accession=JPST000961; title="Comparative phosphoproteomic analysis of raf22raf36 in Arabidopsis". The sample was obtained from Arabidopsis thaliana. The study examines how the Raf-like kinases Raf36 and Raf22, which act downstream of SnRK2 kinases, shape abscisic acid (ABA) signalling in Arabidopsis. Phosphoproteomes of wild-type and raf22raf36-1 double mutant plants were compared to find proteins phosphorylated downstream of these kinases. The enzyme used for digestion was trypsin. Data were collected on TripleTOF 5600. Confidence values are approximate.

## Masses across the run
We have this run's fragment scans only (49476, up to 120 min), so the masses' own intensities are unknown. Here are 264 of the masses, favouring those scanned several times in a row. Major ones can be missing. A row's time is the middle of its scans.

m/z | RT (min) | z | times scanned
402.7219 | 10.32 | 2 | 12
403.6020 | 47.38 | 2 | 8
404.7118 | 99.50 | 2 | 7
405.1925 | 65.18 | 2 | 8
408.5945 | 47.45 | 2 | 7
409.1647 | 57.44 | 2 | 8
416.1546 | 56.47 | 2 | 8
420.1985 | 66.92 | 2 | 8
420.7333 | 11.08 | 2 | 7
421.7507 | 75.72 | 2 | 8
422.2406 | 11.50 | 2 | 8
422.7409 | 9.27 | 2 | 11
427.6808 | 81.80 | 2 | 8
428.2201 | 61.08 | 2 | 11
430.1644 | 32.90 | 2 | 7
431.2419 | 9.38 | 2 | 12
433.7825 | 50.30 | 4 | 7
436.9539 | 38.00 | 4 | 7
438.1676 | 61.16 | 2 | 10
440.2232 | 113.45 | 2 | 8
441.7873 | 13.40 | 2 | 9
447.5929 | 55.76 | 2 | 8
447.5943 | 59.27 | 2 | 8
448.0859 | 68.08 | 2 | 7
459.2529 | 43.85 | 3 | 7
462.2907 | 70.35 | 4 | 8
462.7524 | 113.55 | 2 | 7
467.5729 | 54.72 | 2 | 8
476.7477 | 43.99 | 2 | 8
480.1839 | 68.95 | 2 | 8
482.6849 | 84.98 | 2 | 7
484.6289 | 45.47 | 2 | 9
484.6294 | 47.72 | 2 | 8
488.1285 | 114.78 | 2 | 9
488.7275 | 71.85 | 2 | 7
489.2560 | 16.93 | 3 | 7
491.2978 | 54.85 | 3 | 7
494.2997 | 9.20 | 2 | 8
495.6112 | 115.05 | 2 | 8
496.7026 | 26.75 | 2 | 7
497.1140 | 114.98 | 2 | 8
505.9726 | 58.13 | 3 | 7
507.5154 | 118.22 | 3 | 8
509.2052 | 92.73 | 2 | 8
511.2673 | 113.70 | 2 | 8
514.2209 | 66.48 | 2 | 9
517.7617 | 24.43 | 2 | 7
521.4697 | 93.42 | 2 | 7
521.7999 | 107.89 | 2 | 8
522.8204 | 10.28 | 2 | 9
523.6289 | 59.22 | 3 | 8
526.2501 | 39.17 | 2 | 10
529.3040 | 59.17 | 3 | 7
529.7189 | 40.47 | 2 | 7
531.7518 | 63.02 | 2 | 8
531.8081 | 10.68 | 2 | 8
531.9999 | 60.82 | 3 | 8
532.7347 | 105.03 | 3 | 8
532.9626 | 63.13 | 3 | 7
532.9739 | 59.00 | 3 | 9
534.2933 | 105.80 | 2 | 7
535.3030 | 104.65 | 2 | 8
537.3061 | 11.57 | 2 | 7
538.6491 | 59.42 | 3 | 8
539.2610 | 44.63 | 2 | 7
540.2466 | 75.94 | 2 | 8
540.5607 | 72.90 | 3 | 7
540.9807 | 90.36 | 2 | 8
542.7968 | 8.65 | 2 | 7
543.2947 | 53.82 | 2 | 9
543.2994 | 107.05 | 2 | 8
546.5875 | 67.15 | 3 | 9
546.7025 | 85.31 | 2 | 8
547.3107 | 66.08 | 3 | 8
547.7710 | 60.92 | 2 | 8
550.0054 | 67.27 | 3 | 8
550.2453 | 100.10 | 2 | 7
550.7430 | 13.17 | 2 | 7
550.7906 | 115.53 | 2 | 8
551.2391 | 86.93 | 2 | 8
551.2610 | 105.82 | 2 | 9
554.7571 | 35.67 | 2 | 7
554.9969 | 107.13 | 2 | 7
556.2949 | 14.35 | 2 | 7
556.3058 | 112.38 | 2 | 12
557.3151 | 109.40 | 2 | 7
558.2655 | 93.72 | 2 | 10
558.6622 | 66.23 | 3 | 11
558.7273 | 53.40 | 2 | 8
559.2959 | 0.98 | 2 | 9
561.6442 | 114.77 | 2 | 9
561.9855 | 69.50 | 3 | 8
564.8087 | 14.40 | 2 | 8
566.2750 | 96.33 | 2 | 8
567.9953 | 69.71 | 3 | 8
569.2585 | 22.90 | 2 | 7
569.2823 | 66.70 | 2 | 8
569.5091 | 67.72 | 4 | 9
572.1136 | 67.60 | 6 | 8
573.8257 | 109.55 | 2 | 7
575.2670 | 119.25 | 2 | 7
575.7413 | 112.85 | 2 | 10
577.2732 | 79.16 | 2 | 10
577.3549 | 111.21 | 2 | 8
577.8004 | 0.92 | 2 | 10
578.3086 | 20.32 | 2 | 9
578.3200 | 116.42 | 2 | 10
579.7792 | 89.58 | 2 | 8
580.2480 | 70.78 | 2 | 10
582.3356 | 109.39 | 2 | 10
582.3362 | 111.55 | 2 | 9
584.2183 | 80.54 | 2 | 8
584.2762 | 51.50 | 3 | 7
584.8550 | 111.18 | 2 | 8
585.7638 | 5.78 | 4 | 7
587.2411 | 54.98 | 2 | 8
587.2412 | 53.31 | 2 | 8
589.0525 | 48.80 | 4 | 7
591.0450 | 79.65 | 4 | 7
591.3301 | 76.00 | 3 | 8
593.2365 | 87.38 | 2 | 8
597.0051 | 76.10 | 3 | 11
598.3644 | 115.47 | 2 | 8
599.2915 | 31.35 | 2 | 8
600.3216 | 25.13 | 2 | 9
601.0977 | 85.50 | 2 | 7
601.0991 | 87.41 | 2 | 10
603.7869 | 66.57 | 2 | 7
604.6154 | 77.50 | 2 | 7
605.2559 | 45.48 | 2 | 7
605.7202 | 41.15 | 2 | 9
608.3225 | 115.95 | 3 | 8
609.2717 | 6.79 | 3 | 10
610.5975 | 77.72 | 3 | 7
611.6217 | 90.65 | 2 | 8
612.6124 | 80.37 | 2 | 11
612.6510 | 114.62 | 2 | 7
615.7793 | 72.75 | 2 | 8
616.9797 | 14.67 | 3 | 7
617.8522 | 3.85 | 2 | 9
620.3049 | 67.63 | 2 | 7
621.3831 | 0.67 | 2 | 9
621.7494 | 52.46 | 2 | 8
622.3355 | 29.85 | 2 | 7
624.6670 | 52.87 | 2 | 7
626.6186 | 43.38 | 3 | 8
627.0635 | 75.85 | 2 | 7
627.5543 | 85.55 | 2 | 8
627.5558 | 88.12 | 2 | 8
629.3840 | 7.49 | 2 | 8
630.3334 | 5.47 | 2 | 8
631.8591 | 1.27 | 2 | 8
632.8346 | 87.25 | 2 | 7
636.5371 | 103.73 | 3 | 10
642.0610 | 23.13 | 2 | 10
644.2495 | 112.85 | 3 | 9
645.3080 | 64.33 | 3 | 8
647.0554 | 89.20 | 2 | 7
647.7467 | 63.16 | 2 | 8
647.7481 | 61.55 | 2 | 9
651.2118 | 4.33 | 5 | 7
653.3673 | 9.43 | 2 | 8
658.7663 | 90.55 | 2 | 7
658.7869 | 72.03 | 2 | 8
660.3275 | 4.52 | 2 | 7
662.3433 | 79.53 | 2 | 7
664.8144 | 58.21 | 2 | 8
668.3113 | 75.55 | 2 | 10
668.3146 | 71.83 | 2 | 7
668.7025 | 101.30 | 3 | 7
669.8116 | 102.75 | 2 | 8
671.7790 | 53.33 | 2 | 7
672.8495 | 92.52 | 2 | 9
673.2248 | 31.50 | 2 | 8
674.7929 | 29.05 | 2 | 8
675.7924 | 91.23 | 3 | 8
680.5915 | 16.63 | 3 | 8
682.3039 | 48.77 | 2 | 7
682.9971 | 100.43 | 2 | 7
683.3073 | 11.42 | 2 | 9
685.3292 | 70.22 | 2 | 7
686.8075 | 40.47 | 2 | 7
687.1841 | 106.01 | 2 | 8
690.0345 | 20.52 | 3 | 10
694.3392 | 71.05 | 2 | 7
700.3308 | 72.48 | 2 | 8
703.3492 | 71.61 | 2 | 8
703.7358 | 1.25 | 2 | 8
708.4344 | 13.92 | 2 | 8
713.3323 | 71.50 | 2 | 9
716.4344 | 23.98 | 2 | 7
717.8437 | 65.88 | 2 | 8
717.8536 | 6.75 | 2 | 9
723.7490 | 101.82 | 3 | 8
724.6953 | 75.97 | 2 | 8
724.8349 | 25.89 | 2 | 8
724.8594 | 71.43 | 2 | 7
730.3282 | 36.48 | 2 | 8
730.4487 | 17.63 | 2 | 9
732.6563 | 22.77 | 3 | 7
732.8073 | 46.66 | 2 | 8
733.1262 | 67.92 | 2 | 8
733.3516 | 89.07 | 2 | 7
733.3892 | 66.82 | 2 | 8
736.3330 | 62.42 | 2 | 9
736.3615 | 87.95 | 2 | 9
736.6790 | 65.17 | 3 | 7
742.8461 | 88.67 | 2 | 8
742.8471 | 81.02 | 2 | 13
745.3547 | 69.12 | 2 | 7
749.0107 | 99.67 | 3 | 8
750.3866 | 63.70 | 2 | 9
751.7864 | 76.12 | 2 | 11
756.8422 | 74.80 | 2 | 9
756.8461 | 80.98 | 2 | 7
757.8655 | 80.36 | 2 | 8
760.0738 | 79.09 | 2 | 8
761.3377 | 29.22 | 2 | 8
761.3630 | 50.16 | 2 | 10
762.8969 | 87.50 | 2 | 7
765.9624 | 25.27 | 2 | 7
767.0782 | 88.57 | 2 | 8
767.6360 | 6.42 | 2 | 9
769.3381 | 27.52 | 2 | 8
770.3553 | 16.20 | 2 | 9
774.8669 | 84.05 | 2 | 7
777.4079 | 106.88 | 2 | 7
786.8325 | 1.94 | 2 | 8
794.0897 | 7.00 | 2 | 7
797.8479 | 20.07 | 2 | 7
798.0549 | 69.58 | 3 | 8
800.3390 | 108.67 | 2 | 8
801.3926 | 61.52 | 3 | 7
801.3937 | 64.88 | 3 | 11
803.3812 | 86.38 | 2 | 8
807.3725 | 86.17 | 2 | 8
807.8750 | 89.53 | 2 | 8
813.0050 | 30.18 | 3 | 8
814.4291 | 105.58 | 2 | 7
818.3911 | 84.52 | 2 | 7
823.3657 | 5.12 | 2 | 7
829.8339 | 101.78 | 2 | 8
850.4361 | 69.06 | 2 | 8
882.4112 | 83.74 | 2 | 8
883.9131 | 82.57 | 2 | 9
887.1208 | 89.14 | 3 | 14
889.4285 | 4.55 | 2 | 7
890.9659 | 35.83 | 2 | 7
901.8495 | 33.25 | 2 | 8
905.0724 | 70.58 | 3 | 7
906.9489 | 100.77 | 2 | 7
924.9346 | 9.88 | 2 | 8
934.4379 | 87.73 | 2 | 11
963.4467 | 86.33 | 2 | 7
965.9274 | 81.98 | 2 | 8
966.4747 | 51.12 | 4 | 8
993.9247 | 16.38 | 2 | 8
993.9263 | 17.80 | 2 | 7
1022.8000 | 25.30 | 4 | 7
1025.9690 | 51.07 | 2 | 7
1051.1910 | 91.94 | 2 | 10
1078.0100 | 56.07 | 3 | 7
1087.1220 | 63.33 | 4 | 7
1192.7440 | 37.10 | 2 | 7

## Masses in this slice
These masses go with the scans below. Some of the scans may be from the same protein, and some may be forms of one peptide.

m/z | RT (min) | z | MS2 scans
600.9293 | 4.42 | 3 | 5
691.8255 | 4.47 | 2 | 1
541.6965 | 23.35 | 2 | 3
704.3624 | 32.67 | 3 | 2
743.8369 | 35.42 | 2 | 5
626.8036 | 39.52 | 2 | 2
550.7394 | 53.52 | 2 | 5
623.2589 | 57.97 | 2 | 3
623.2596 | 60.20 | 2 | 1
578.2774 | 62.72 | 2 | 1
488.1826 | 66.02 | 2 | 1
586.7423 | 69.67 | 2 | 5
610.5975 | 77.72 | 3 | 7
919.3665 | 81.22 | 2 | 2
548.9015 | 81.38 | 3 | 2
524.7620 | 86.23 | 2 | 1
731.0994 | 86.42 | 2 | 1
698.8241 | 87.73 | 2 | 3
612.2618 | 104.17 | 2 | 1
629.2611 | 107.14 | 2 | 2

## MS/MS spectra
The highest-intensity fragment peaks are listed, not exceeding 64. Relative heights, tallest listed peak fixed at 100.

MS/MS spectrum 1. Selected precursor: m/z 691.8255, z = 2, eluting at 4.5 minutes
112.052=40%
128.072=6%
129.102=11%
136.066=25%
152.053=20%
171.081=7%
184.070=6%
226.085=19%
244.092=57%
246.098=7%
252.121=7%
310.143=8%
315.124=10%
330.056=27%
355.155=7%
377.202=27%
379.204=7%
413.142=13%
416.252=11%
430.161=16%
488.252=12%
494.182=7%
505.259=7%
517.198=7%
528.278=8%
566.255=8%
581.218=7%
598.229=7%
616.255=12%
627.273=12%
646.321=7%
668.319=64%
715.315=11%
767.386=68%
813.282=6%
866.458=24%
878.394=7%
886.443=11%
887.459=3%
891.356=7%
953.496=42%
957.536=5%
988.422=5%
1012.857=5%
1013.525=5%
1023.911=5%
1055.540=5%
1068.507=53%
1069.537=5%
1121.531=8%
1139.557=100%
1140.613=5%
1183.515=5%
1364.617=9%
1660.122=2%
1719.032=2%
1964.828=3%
Plausible peptides:
1. N(+0.98)QADSVVYQTEK, 80%
2. NQ(+0.98)ADSVVYQTEK, 15%
The peaks do not settle the modification site.
Marked peaks under the best match:
- y3, 377.202
- y4, 505.259
- y5, 668.319
- y6, 767.386
- y7, 866.458
- y8, 953.496
- y9, 1068.507
- y10, 1139.557
- b2, 244.092
- b3, 315.124
- b4, 430.161
- b5, 517.198
- b6, 616.255
- b7, 715.315
- b8, 878.394
- y1-18, 129.102
- y10-18, 1121.531
- b2-18, 226.085
- b9-18, 988.422

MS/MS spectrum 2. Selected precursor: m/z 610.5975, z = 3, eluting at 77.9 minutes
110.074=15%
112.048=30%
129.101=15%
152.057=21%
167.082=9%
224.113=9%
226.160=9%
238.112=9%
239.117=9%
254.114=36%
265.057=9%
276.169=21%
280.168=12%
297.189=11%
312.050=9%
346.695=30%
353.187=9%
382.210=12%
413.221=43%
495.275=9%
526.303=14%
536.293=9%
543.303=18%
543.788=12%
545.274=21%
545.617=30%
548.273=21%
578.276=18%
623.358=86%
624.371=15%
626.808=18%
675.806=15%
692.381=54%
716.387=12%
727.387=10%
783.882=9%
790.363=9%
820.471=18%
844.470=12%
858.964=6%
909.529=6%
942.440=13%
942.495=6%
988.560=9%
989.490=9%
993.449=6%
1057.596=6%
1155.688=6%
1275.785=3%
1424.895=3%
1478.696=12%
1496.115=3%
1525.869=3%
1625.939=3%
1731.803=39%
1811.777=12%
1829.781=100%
Plausible peptides:
1. S(+79.97)PSKPS(+79.97)PAKS(+79.97)PIHTR, 98%
Marked peaks:
- y2, 276.169
- y3, 413.221
- y4, 526.303
- y5, 623.358
- y6, 790.363
- y8, 989.490
- y11^2, 675.806
- y12, 1478.696
- b2, 265.057
- y6-98, 692.381
- y6-98^2, 346.695
- y7-98, 820.471
- y9-98, 988.560
- y10-98^2, 578.276
- y11-98^2, 626.808
- b2-98, 167.082
- b3-98, 254.114
- b4-98, 382.210
- b9-98, 942.440
- internal PAK, 297.189
- immonium H, 110.074

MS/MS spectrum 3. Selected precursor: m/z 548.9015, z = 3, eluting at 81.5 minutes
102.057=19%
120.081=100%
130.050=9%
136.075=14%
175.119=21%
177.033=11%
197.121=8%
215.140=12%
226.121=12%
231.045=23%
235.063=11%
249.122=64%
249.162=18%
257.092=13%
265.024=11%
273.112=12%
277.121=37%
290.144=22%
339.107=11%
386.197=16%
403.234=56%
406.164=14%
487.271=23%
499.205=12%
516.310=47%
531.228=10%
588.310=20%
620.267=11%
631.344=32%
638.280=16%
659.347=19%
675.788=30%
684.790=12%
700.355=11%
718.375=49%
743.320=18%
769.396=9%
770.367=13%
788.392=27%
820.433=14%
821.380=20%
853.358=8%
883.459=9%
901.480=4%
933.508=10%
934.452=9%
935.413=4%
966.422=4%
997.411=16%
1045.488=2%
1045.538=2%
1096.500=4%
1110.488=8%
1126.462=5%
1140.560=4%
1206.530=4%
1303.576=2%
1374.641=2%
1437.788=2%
Plausible peptides:
1. FEELC(+305.07)SDLLDR, 85%
Marked peaks:
- y1, 175.119
- y2, 290.144
- y3, 403.234
- y4, 516.310
- y5, 631.344
- y6, 718.375
- y7, 1126.462
- y8^2, 620.267
- y9^2, 684.790
- b2, 277.121
- b3, 406.164
- y3-17, 386.197
- y6-18, 700.355
- y9-18^2, 675.788
- a2, 249.122
- immonium F, 120.081

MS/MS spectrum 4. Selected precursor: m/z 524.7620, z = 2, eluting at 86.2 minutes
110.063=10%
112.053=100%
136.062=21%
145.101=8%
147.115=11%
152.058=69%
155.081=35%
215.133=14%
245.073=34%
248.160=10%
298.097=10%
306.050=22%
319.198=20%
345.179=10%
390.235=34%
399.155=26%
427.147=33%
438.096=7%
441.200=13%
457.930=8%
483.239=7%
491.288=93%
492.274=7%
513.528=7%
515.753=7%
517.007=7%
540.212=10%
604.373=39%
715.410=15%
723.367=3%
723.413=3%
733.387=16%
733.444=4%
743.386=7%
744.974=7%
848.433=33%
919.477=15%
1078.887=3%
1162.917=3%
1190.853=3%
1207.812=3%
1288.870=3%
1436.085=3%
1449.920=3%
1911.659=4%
Plausible peptides:
1. EADEITAATK, 99%
Marked peaks:
- y1, 147.115
- y2, 248.160
- y3, 319.198
- y4, 390.235
- y5, 491.288
- y6, 604.373
- y8, 848.433
- y9, 919.477
- y7-18, 715.410
- b4-18, 427.147
- precursor-18^2, 515.753
- internal TAAT, 345.179

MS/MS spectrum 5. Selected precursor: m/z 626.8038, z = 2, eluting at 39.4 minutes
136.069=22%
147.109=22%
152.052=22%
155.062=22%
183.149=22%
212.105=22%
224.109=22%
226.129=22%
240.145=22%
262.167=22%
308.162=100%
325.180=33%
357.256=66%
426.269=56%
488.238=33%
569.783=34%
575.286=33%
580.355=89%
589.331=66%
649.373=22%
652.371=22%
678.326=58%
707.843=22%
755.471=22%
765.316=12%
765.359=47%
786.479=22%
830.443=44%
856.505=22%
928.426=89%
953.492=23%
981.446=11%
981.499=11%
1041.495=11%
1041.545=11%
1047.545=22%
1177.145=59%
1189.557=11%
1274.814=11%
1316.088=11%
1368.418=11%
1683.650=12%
Plausible peptides:
1. NPIYSPGS(+79.97)PIK, 99%
Marked peaks:
- y3, 357.256
- y6, 678.326
- y7, 765.359
- y8, 928.426
- y9, 1041.495
- y10^2, 569.783
- b2, 212.105
- b5, 575.286
- y4-98, 426.269
- y6-98, 580.355
- y8-98, 830.443
- b3-17, 308.162

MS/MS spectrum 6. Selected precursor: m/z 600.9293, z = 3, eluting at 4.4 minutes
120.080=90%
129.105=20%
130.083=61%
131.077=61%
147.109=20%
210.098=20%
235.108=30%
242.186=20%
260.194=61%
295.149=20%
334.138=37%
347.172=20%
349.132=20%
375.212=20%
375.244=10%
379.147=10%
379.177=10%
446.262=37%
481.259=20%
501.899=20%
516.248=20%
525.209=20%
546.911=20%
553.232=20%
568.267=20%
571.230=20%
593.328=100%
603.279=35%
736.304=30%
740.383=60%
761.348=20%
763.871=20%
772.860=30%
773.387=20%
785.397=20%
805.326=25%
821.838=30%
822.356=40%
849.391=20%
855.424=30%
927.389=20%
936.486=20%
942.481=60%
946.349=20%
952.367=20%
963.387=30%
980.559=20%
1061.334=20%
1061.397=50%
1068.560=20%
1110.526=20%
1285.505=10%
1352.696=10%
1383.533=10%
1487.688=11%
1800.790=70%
Plausible peptides:
1. SAS(+79.97)FKEESDFFADLK, 75%
2. S(+79.97)ASFKEESDFFADLK, 15%
The peaks do not settle the modification site.
Marked peaks under the best match:
- y2, 260.194
- y4, 446.262
- y5, 593.328
- y6, 740.383
- y7, 855.424
- b8, 946.349
- b9, 1061.397
- y2-18, 242.186
- y13-98^2, 772.860
- b7-98, 761.348
- b9-98, 963.387
- precursor-98^3, 568.267
- internal FAD, 334.138
- immonium F, 120.080

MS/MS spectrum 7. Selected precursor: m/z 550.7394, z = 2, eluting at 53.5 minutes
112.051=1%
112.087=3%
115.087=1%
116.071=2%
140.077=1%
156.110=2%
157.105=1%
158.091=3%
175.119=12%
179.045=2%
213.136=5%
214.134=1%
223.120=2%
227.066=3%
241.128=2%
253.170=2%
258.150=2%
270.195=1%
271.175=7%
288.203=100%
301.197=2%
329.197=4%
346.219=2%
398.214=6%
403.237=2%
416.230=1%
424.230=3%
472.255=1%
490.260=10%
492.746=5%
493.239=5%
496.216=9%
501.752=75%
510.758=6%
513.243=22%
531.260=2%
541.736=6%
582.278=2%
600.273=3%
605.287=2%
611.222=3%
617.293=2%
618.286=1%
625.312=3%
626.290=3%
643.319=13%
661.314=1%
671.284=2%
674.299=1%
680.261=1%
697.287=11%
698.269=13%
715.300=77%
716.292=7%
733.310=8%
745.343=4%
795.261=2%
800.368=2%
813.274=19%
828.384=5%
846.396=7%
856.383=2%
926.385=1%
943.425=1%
Plausible peptides:
1. RTAS(+79.97)DSDLR, 99%
Marked peaks:
- y1, 175.119
- y2, 288.203
- y3, 403.237
- y4, 490.260
- y5, 605.287
- b3, 329.197
- b5, 611.222
- b7, 813.274
- y1-17, 158.091
- y2-18, 270.195
- y2-17, 271.175
- y4-18, 472.255
- y6-98, 674.299
- y7-98, 745.343
- y8-98, 846.396
- b2-17, 241.128
- b4-98, 398.214
- b5-98, 513.243
- b6-98, 600.273
- b7-98, 715.300
- b7-18, 795.261
- b8-98, 828.384
- a3, 301.197
- precursor-98^2, 501.752
- precursor-18^2, 541.736
- immonium R-17, 112.087

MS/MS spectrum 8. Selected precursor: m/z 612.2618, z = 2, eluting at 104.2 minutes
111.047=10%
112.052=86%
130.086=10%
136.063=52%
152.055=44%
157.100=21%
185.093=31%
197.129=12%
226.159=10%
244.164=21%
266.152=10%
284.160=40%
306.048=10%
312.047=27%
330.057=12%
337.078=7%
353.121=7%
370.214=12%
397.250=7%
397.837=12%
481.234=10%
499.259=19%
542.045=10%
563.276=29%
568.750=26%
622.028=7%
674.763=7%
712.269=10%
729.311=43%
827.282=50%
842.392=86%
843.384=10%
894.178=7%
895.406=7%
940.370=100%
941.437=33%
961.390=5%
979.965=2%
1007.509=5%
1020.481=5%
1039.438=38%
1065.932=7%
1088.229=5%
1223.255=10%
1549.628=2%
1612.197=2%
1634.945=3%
Plausible peptides:
1. SPVLDDEGS(+79.97)PK, 99%
Marked peaks:
- y2, 244.164
- y6, 712.269
- y7, 827.282
- y8, 940.370
- y9, 1039.438
- y10^2, 568.750
- b2, 185.093
- b3, 284.160
- b4, 397.250
- y1-17, 130.086
- y4-98, 370.214
- y5-98, 499.259
- y7-98, 729.311
- y8-98, 842.392
- b3-18, 266.152
- a2, 157.100
- precursor-98^2, 563.276
- internal PV, 197.129

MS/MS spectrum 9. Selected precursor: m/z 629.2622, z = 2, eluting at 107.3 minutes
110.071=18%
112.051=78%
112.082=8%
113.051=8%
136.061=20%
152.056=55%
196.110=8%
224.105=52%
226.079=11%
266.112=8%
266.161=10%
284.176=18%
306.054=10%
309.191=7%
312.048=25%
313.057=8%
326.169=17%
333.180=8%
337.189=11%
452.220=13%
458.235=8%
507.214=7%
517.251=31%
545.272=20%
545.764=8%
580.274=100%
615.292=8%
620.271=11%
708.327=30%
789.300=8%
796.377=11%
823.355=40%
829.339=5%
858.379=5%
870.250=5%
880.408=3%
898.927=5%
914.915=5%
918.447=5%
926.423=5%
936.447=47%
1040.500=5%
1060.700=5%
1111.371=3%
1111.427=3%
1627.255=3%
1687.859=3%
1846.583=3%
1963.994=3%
Plausible peptides:
1. S(+79.97)GPLDYSSSHK, 99%
Marked peaks:
- y2, 284.176
- y4, 458.235
- y5, 545.272
- y6, 708.327
- y7, 823.355
- y8, 936.447
- y9^2, 517.251
- y10^2, 545.764
- b10, 1111.427
- y2-18, 266.161
- y8-18, 918.447
- b3-98, 224.105
- b4-98, 337.189
- b5-98, 452.220
- b10-98^2, 507.214
- precursor-98^2, 580.274
- immonium H, 110.071

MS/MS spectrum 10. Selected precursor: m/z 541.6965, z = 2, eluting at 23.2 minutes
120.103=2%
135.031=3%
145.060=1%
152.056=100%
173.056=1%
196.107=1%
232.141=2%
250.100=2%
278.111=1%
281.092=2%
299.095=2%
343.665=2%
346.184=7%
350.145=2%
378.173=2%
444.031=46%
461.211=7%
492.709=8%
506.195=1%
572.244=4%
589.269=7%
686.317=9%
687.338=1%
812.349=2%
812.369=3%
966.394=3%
Plausible peptides:
1. DGGS(+79.97)PQDNGR, 99%
Marked peaks:
- y2, 232.141
- y3, 346.184
- y4, 461.211
- y5, 589.269
- y6, 686.317
- y6^2, 343.665
- b2, 173.056
- y5-17, 572.244
- y7-98^2, 378.173
- y8-98, 812.369
- a2, 145.060
- precursor-98^2, 492.709

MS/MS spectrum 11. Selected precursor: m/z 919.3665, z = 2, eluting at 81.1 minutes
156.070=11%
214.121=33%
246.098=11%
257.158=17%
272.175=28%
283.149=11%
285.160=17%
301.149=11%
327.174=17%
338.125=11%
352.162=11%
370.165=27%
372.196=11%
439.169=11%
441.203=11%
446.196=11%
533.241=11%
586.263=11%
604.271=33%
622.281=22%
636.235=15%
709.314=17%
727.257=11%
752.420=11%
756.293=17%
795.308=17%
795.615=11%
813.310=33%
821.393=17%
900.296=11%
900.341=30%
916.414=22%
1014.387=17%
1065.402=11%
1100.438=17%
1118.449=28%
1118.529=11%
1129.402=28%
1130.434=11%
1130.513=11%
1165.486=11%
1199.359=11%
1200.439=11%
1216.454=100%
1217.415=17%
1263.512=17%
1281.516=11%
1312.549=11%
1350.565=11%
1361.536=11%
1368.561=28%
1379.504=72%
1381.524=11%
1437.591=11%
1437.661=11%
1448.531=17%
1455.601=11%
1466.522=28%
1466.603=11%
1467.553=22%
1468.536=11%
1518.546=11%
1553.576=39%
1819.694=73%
Plausible peptides:
1. AAAASSYSDNSGTESS(+79.97)PR, 98%
Marked peaks:
- y2, 272.175
- y3, 439.169
- y6, 756.293
- y7, 813.310
- y8, 900.341
- y9, 1014.387
- y10, 1129.402
- y11, 1216.454
- y12, 1379.504
- y13, 1466.522
- y14, 1553.576
- b3, 214.121
- b4, 285.160
- b7, 622.281
- b8, 709.314
- b14, 1312.549
- y7-18, 795.308
- y9-98, 916.414
- y11-98, 1118.449
- y12-98, 1281.516
- y13-98, 1368.561
- y13-18, 1448.531
- y14-98, 1455.601
- b6-18, 441.203
- b7-18, 604.271
- b12-17, 1065.402
- b13-18, 1165.486
- b15-18, 1381.524
- internal AAAS, 301.149

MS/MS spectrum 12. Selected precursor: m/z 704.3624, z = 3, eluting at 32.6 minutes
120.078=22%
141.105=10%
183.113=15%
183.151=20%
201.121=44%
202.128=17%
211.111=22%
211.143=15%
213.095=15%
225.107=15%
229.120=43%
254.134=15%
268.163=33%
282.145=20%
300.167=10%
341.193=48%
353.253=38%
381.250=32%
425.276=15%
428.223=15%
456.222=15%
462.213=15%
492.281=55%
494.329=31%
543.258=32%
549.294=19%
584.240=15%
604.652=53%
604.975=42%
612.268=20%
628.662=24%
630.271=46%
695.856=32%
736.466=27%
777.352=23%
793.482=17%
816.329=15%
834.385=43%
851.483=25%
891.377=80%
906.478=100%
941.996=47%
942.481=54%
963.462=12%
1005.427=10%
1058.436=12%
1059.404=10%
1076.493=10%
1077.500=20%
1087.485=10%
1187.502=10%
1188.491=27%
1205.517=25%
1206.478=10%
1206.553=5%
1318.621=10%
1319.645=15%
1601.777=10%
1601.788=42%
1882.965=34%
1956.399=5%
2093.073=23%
Plausible peptides:
1. EVAPLGLLIENAGGFSSDGHK, 99%
Marked peaks:
- y3, 341.193
- y4, 456.222
- y5, 543.258
- y7, 777.352
- y8, 834.385
- y11, 1076.493
- y12, 1205.517
- y13, 1318.621
- y16, 1601.788
- y18^2, 906.478
- y18^3, 604.652
- y19, 1882.965
- y19^2, 941.996
- b2, 229.120
- b8, 793.482
- y6-18, 612.268
- y12-18, 1187.502
- y12-17, 1188.491
- b2-18, 211.111
- b3-18, 282.145
- b5-18, 492.281
- b6-18, 549.294
- a2, 201.121
- internal VAPL, 381.250
- immonium F, 120.078

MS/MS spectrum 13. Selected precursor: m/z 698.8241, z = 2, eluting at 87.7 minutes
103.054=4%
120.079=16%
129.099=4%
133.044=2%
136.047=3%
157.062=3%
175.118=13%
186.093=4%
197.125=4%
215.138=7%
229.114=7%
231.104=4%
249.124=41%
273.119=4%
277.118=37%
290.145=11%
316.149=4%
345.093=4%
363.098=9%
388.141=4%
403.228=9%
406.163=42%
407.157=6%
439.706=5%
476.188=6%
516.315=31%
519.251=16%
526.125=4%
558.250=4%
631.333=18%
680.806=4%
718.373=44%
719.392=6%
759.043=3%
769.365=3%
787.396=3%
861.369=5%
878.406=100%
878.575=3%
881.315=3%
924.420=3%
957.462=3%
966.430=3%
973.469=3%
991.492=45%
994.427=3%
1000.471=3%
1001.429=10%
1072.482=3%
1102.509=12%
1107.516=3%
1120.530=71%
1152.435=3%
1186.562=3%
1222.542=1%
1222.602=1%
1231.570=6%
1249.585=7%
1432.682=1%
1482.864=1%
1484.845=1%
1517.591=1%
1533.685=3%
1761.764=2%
Compared with scan 3, this peptide measures about 248.05 Da lighter. Recurring here: that scan's b2, b3, y1, y2, y3, y4, y5 and y6. Moved by the same mass: that scan's y7 to 878.406.
Plausible peptides:
1. FEELC(+57.02)SDLLDR, 99%
Marked peaks:
- y1, 175.118
- y2, 290.145
- y3, 403.228
- y4, 516.315
- y5, 631.333
- y6, 718.373
- y7, 878.406
- y7^2, 439.706
- y8, 991.492
- y9, 1120.530
- y10, 1249.585
- b2, 277.118
- b3, 406.163
- b4, 519.251
- b8, 994.427
- b9, 1107.516
- b10, 1222.542
- y2-17, 273.119
- y7-17, 861.369
- y8-18, 973.469
- y9-18, 1102.509
- y10-18, 1231.570
- a2, 249.124
- a8, 966.430
- internal SDL, 316.149
- internal C(+57.02)SD, 363.098
- immonium F, 120.079
- immonium C(cam), 133.044

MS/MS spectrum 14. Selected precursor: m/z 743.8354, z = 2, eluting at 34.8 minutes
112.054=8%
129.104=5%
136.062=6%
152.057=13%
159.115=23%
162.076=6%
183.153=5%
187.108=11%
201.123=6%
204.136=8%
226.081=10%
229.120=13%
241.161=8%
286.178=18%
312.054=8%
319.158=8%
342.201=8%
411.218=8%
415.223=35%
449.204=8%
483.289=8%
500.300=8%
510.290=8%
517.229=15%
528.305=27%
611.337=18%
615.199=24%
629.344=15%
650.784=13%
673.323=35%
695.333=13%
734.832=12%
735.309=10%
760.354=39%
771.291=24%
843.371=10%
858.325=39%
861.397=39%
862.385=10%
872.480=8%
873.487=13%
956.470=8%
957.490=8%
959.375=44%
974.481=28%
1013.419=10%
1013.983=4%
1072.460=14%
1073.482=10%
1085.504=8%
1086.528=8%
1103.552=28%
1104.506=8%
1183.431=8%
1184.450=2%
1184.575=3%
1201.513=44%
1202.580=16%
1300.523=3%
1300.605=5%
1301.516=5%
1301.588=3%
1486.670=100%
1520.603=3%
Plausible peptides:
1. SVVELTSGVS(+79.97)EDGK, 99%
Marked peaks:
- y2, 204.136
- y3, 319.158
- y5, 615.199
- y7, 771.291
- y8, 858.325
- y9, 959.375
- y10, 1072.460
- y11, 1201.513
- y12^2, 650.784
- b2, 187.108
- b3, 286.178
- b4, 415.223
- b5, 528.305
- b6, 629.344
- b9, 872.480
- y1-18, 129.104
- y5-98, 517.229
- y7-98, 673.323
- y8-98, 760.354
- y9-98, 861.397
- y10-98, 974.481
- y11-17, 1184.450
- y12-98, 1202.580
- b5-18, 510.290
- b6-18, 611.337
- a2, 159.115
- precursor-18^2, 734.832
- precursor, 1486.670
- internal VE-28, 201.123
- internal VE, 229.120
- internal VEL, 342.201

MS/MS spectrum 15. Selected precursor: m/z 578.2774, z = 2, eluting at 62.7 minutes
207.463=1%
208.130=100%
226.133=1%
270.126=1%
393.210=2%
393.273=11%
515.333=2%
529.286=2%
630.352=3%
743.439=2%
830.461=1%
Plausible peptides:
1. S(+79.97)ASSLDLNLR, 45%
2. SAS(+79.97)SLDLNLR, 35%
3. SASS(+79.97)LDLNLR, 10%
The peaks do not settle the modification site.
Marked peaks under the best match:
- y4, 515.333
- y5, 630.352
- y6, 743.439
- y7, 830.461
- precursor-98^2, 529.286

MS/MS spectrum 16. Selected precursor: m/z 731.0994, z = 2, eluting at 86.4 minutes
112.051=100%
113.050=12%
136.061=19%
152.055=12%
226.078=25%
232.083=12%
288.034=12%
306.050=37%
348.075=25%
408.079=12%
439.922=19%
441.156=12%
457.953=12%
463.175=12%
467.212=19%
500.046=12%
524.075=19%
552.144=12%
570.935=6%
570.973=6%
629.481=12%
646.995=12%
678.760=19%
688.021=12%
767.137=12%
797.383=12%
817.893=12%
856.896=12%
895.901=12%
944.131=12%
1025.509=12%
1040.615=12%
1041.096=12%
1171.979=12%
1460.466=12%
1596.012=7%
Plausible peptides: not identified

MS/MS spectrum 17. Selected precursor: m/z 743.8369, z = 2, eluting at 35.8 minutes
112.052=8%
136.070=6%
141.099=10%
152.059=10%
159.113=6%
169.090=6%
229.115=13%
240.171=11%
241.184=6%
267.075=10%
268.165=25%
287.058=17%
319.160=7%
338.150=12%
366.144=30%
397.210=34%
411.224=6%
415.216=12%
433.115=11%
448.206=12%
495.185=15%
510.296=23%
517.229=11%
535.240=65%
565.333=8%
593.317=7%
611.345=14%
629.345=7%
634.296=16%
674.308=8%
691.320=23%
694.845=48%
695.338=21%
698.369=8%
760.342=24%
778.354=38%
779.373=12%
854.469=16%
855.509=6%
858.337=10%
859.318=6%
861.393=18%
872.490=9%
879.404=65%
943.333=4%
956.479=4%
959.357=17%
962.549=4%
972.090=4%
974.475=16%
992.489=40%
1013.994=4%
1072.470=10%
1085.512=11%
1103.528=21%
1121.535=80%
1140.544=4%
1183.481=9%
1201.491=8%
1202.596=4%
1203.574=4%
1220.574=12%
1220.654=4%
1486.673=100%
Plausible peptides:
1. S(+79.97)VVELTSGVSEDGK, 99%
Marked peaks:
- y3, 319.160
- y4, 448.206
- y5, 535.240
- y6, 634.296
- y7, 691.320
- y8, 778.354
- y9, 879.404
- y10, 992.489
- y11, 1121.535
- b2, 267.075
- b3, 366.144
- b4, 495.185
- y5-18, 517.229
- y7-17, 674.308
- y8-18, 760.342
- y9-18, 861.393
- y10-18, 974.475
- y11-18, 1103.528
- y12-18, 1202.596
- y12-17, 1203.574
- b3-98, 268.165
- b4-98, 397.210
- b5-98, 510.296
- b6-98, 611.345
- b7-98, 698.369
- b9-98, 854.469
- a3, 338.150
- precursor-98^2, 694.845
- precursor, 1486.673

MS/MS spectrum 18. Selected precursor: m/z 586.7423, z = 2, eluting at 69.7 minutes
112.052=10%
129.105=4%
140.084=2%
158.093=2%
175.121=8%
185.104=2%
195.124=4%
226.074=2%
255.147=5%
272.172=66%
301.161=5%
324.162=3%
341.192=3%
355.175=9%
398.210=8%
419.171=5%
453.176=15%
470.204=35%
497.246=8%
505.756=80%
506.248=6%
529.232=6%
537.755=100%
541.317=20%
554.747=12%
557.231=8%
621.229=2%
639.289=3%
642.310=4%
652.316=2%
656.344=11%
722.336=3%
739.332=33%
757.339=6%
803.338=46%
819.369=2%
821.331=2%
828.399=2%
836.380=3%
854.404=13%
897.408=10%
Plausible peptides:
1. RM(+15.99)DDSLS(+79.97)PR, 99%
Marked peaks:
- y1, 175.121
- y2, 272.172
- y5, 639.289
- b3, 419.171
- b5, 621.229
- y1-17, 158.093
- y2-17, 255.147
- y3-98, 341.192
- y5-98, 541.317
- y6-98, 656.344
- b3-64, 355.175
- b4-64, 470.204
- b5-64, 557.231
- b7-98, 803.338
- precursor-98^2, 537.755
- precursor-64^2, 554.747

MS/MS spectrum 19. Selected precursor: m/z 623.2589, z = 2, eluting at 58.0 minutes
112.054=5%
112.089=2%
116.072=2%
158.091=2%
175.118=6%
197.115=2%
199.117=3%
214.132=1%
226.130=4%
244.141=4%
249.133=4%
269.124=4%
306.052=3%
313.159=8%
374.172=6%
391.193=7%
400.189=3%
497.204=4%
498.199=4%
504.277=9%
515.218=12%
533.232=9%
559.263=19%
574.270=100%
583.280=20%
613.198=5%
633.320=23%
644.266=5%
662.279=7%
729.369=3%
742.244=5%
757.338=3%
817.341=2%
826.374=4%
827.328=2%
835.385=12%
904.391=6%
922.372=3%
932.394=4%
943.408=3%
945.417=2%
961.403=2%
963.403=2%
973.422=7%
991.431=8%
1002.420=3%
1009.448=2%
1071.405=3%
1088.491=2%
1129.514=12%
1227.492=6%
Plausible peptides:
1. RSS(+79.97)SDEISER, 90%
Marked peaks:
- y1, 175.118
- y3, 391.193
- y4, 504.277
- y5, 633.320
- y7, 835.385
- b2, 244.141
- b5, 613.198
- b6, 742.244
- b9, 1071.405
- y1-17, 158.091
- y3-17, 374.172
- y8-98, 904.391
- y9-98, 991.431
- b2-18, 226.130
- b3-98, 313.159
- b4-98, 400.189
- b5-98, 515.218
- b6-98, 644.266
- b7-98, 757.338
- b9-98, 973.422
- precursor-98^2, 574.270

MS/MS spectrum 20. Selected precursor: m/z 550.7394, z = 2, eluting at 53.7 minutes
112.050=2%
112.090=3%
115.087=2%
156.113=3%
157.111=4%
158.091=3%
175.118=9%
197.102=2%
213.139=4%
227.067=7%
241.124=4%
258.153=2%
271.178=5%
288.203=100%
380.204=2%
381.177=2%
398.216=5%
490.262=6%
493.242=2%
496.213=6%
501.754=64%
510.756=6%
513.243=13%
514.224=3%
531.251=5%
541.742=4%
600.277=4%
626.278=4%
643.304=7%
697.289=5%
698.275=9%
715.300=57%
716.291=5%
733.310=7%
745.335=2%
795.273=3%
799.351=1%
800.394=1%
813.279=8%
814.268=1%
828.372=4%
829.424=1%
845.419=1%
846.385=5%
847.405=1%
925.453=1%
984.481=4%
The same precursor as scan 7 and at about the same time. Recurring here: that scan's b7, y1, y2 and y4.
Plausible peptides:
1. RTAS(+79.97)DSDLR, 85%
2. RTASDS(+79.97)DLR, 10%
The peaks do not settle the modification site.
Marked peaks under the best match:
- y1, 175.118
- y2, 288.203
- y4, 490.262
- b2, 258.153
- b7, 813.279
- y1-17, 158.091
- y2-17, 271.178
- y7-98, 745.335
- y8-98, 846.385
- b4-98, 398.216
- b5-98, 513.243
- b6-98, 600.277
- b7-98, 715.300
- b7-18, 795.273
- b8-98, 828.372
- precursor-98^2, 501.754
- precursor-18^2, 541.742

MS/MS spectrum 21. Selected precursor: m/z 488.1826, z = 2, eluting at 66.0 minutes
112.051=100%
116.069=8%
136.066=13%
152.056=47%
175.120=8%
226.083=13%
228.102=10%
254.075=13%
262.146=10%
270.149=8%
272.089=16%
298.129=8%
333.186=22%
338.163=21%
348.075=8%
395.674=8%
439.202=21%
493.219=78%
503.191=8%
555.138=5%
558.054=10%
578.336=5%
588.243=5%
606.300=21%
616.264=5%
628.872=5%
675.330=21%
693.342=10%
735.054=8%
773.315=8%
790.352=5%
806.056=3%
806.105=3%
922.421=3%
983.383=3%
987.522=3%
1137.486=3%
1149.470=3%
Plausible peptides:
1. SDS(+79.97)IC(+57.02)ASR, 90%
2. S(+79.97)DSIC(+57.02)ASR, 5%
The peaks do not settle the modification site.
Marked peaks under the best match:
- y1, 175.120
- y2, 262.146
- y3, 333.186
- y4, 493.219
- y5, 606.300
- y6, 773.315
- y6-98, 675.330
- y6-98^2, 338.163
- y7-98, 790.352
- y7-98^2, 395.674
- b3-98, 272.089
- precursor-98^2, 439.202

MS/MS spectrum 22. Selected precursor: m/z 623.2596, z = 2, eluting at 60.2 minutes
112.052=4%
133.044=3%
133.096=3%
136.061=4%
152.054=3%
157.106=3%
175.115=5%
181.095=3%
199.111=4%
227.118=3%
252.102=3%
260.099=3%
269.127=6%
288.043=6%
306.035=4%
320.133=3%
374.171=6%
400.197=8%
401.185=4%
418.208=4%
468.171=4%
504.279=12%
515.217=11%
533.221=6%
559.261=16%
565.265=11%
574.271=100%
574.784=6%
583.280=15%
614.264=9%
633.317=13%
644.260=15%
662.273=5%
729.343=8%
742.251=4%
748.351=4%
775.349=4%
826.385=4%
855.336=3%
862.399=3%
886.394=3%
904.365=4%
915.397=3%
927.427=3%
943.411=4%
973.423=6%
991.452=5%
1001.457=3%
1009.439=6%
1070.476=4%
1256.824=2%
Same precursor as scan 19, but 2 min later. A modification may sit on another residue here, which would move the fragments between the two sites. Shared peaks include scan 19's b6, y4 and y5.
Plausible peptides:
1. RSSS(+79.97)DEISER, 60%
2. RSS(+79.97)SDEISER, 20%
3. RS(+79.97)SSDEISER, 20%
The peaks do not settle the modification site.
Marked peaks under the best match:
- y4, 504.279
- y5, 633.317
- y6, 748.351
- b6, 742.251
- b7, 855.336
- y3-17, 374.171
- y9-98, 991.452
- b2-17, 227.118
- b4-98, 400.197
- b5-98, 515.217
- b6-98, 644.260
- b9-98, 973.423
- precursor-98^2, 574.271
- precursor-18^2, 614.264

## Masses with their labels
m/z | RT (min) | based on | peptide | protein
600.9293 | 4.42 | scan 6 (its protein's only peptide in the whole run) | SAS(+79.97)FKEESDFFADLK (site uncertain) | PATL4 (rests on one peptide)
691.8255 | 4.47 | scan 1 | N(+0.98)QADSVVYQTEK (site uncertain) | HSP70-7 (or a close relative)
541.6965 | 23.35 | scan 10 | DGGS(+79.97)PQDNGR | RS2Z33
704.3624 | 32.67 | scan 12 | EVAPLGLLIENAGGFSSDGHK | At3g55800
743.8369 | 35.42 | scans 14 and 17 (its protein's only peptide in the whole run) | SVVELTSGVS(+79.97)EDGK | UBP1B (rests on one peptide)
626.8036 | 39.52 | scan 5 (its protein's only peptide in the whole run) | NPIYSPGS(+79.97)PIK | Trafficking protein particle complex subunit (A0A384KVJ5) (rests on one peptide)
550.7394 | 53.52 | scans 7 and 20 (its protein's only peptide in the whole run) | RTAS(+79.97)DSDLR | Tetratricopeptide repeat (TPR)-like superfamily protein (F4K464) (rests on one peptide)
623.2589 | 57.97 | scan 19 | RSS(+79.97)SDEISER | GC5
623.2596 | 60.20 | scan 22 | RSSS(+79.97)DEISER (site uncertain) | GC5
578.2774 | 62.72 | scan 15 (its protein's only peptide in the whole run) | S(+79.97)ASSLDLNLR (site uncertain) | Tetratricopeptide repeat (TPR)-like superfamily protein (A0A654FV25) (rests on one peptide)
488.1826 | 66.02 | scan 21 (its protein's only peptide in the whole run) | SDS(+79.97)IC(+57.02)ASR (site uncertain) | MPK17 (rests on one peptide)
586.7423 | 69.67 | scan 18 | RM(+15.99)DDSLS(+79.97)PR | RS2Z33
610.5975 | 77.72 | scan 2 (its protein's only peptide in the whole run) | S(+79.97)PSKPS(+79.97)PAKS(+79.97)PIHTR | SR34 (rests on one peptide)
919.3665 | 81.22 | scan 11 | AAAASSYSDNSGTESS(+79.97)PR | DRP2A
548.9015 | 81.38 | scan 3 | FEELC(+305.07)SDLLDR | HSP70-7 (or a close relative)
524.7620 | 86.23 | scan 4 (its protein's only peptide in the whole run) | EADEITAATK | ACP2 (or a close relative) (rests on one peptide)
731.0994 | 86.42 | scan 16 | unknown | -
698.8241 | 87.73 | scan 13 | FEELC(+57.02)SDLLDR | HSP70-7 (or a close relative)
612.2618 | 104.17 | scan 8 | SPVLDDEGS(+79.97)PK | RS2Z33
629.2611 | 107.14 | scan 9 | S(+79.97)GPLDYSSSHK | NAP1

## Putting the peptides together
- Scans 1, 3 and 13: 2 peptides of Heat shock 70 kDa protein 7, chloroplastic (HSP70-7, Q9LTX9). These scans cover residues 376-386 and 608-619 of its 718 residues. Each could also come from a close relative.
- Scans 8, 10 and 18: 3 peptides of Serine/arginine-rich splicing factor RS2Z33 (RS2Z33, Q8VYA5). These scans cover residues 198-206, 211-221 and 242-251 of its 290 residues.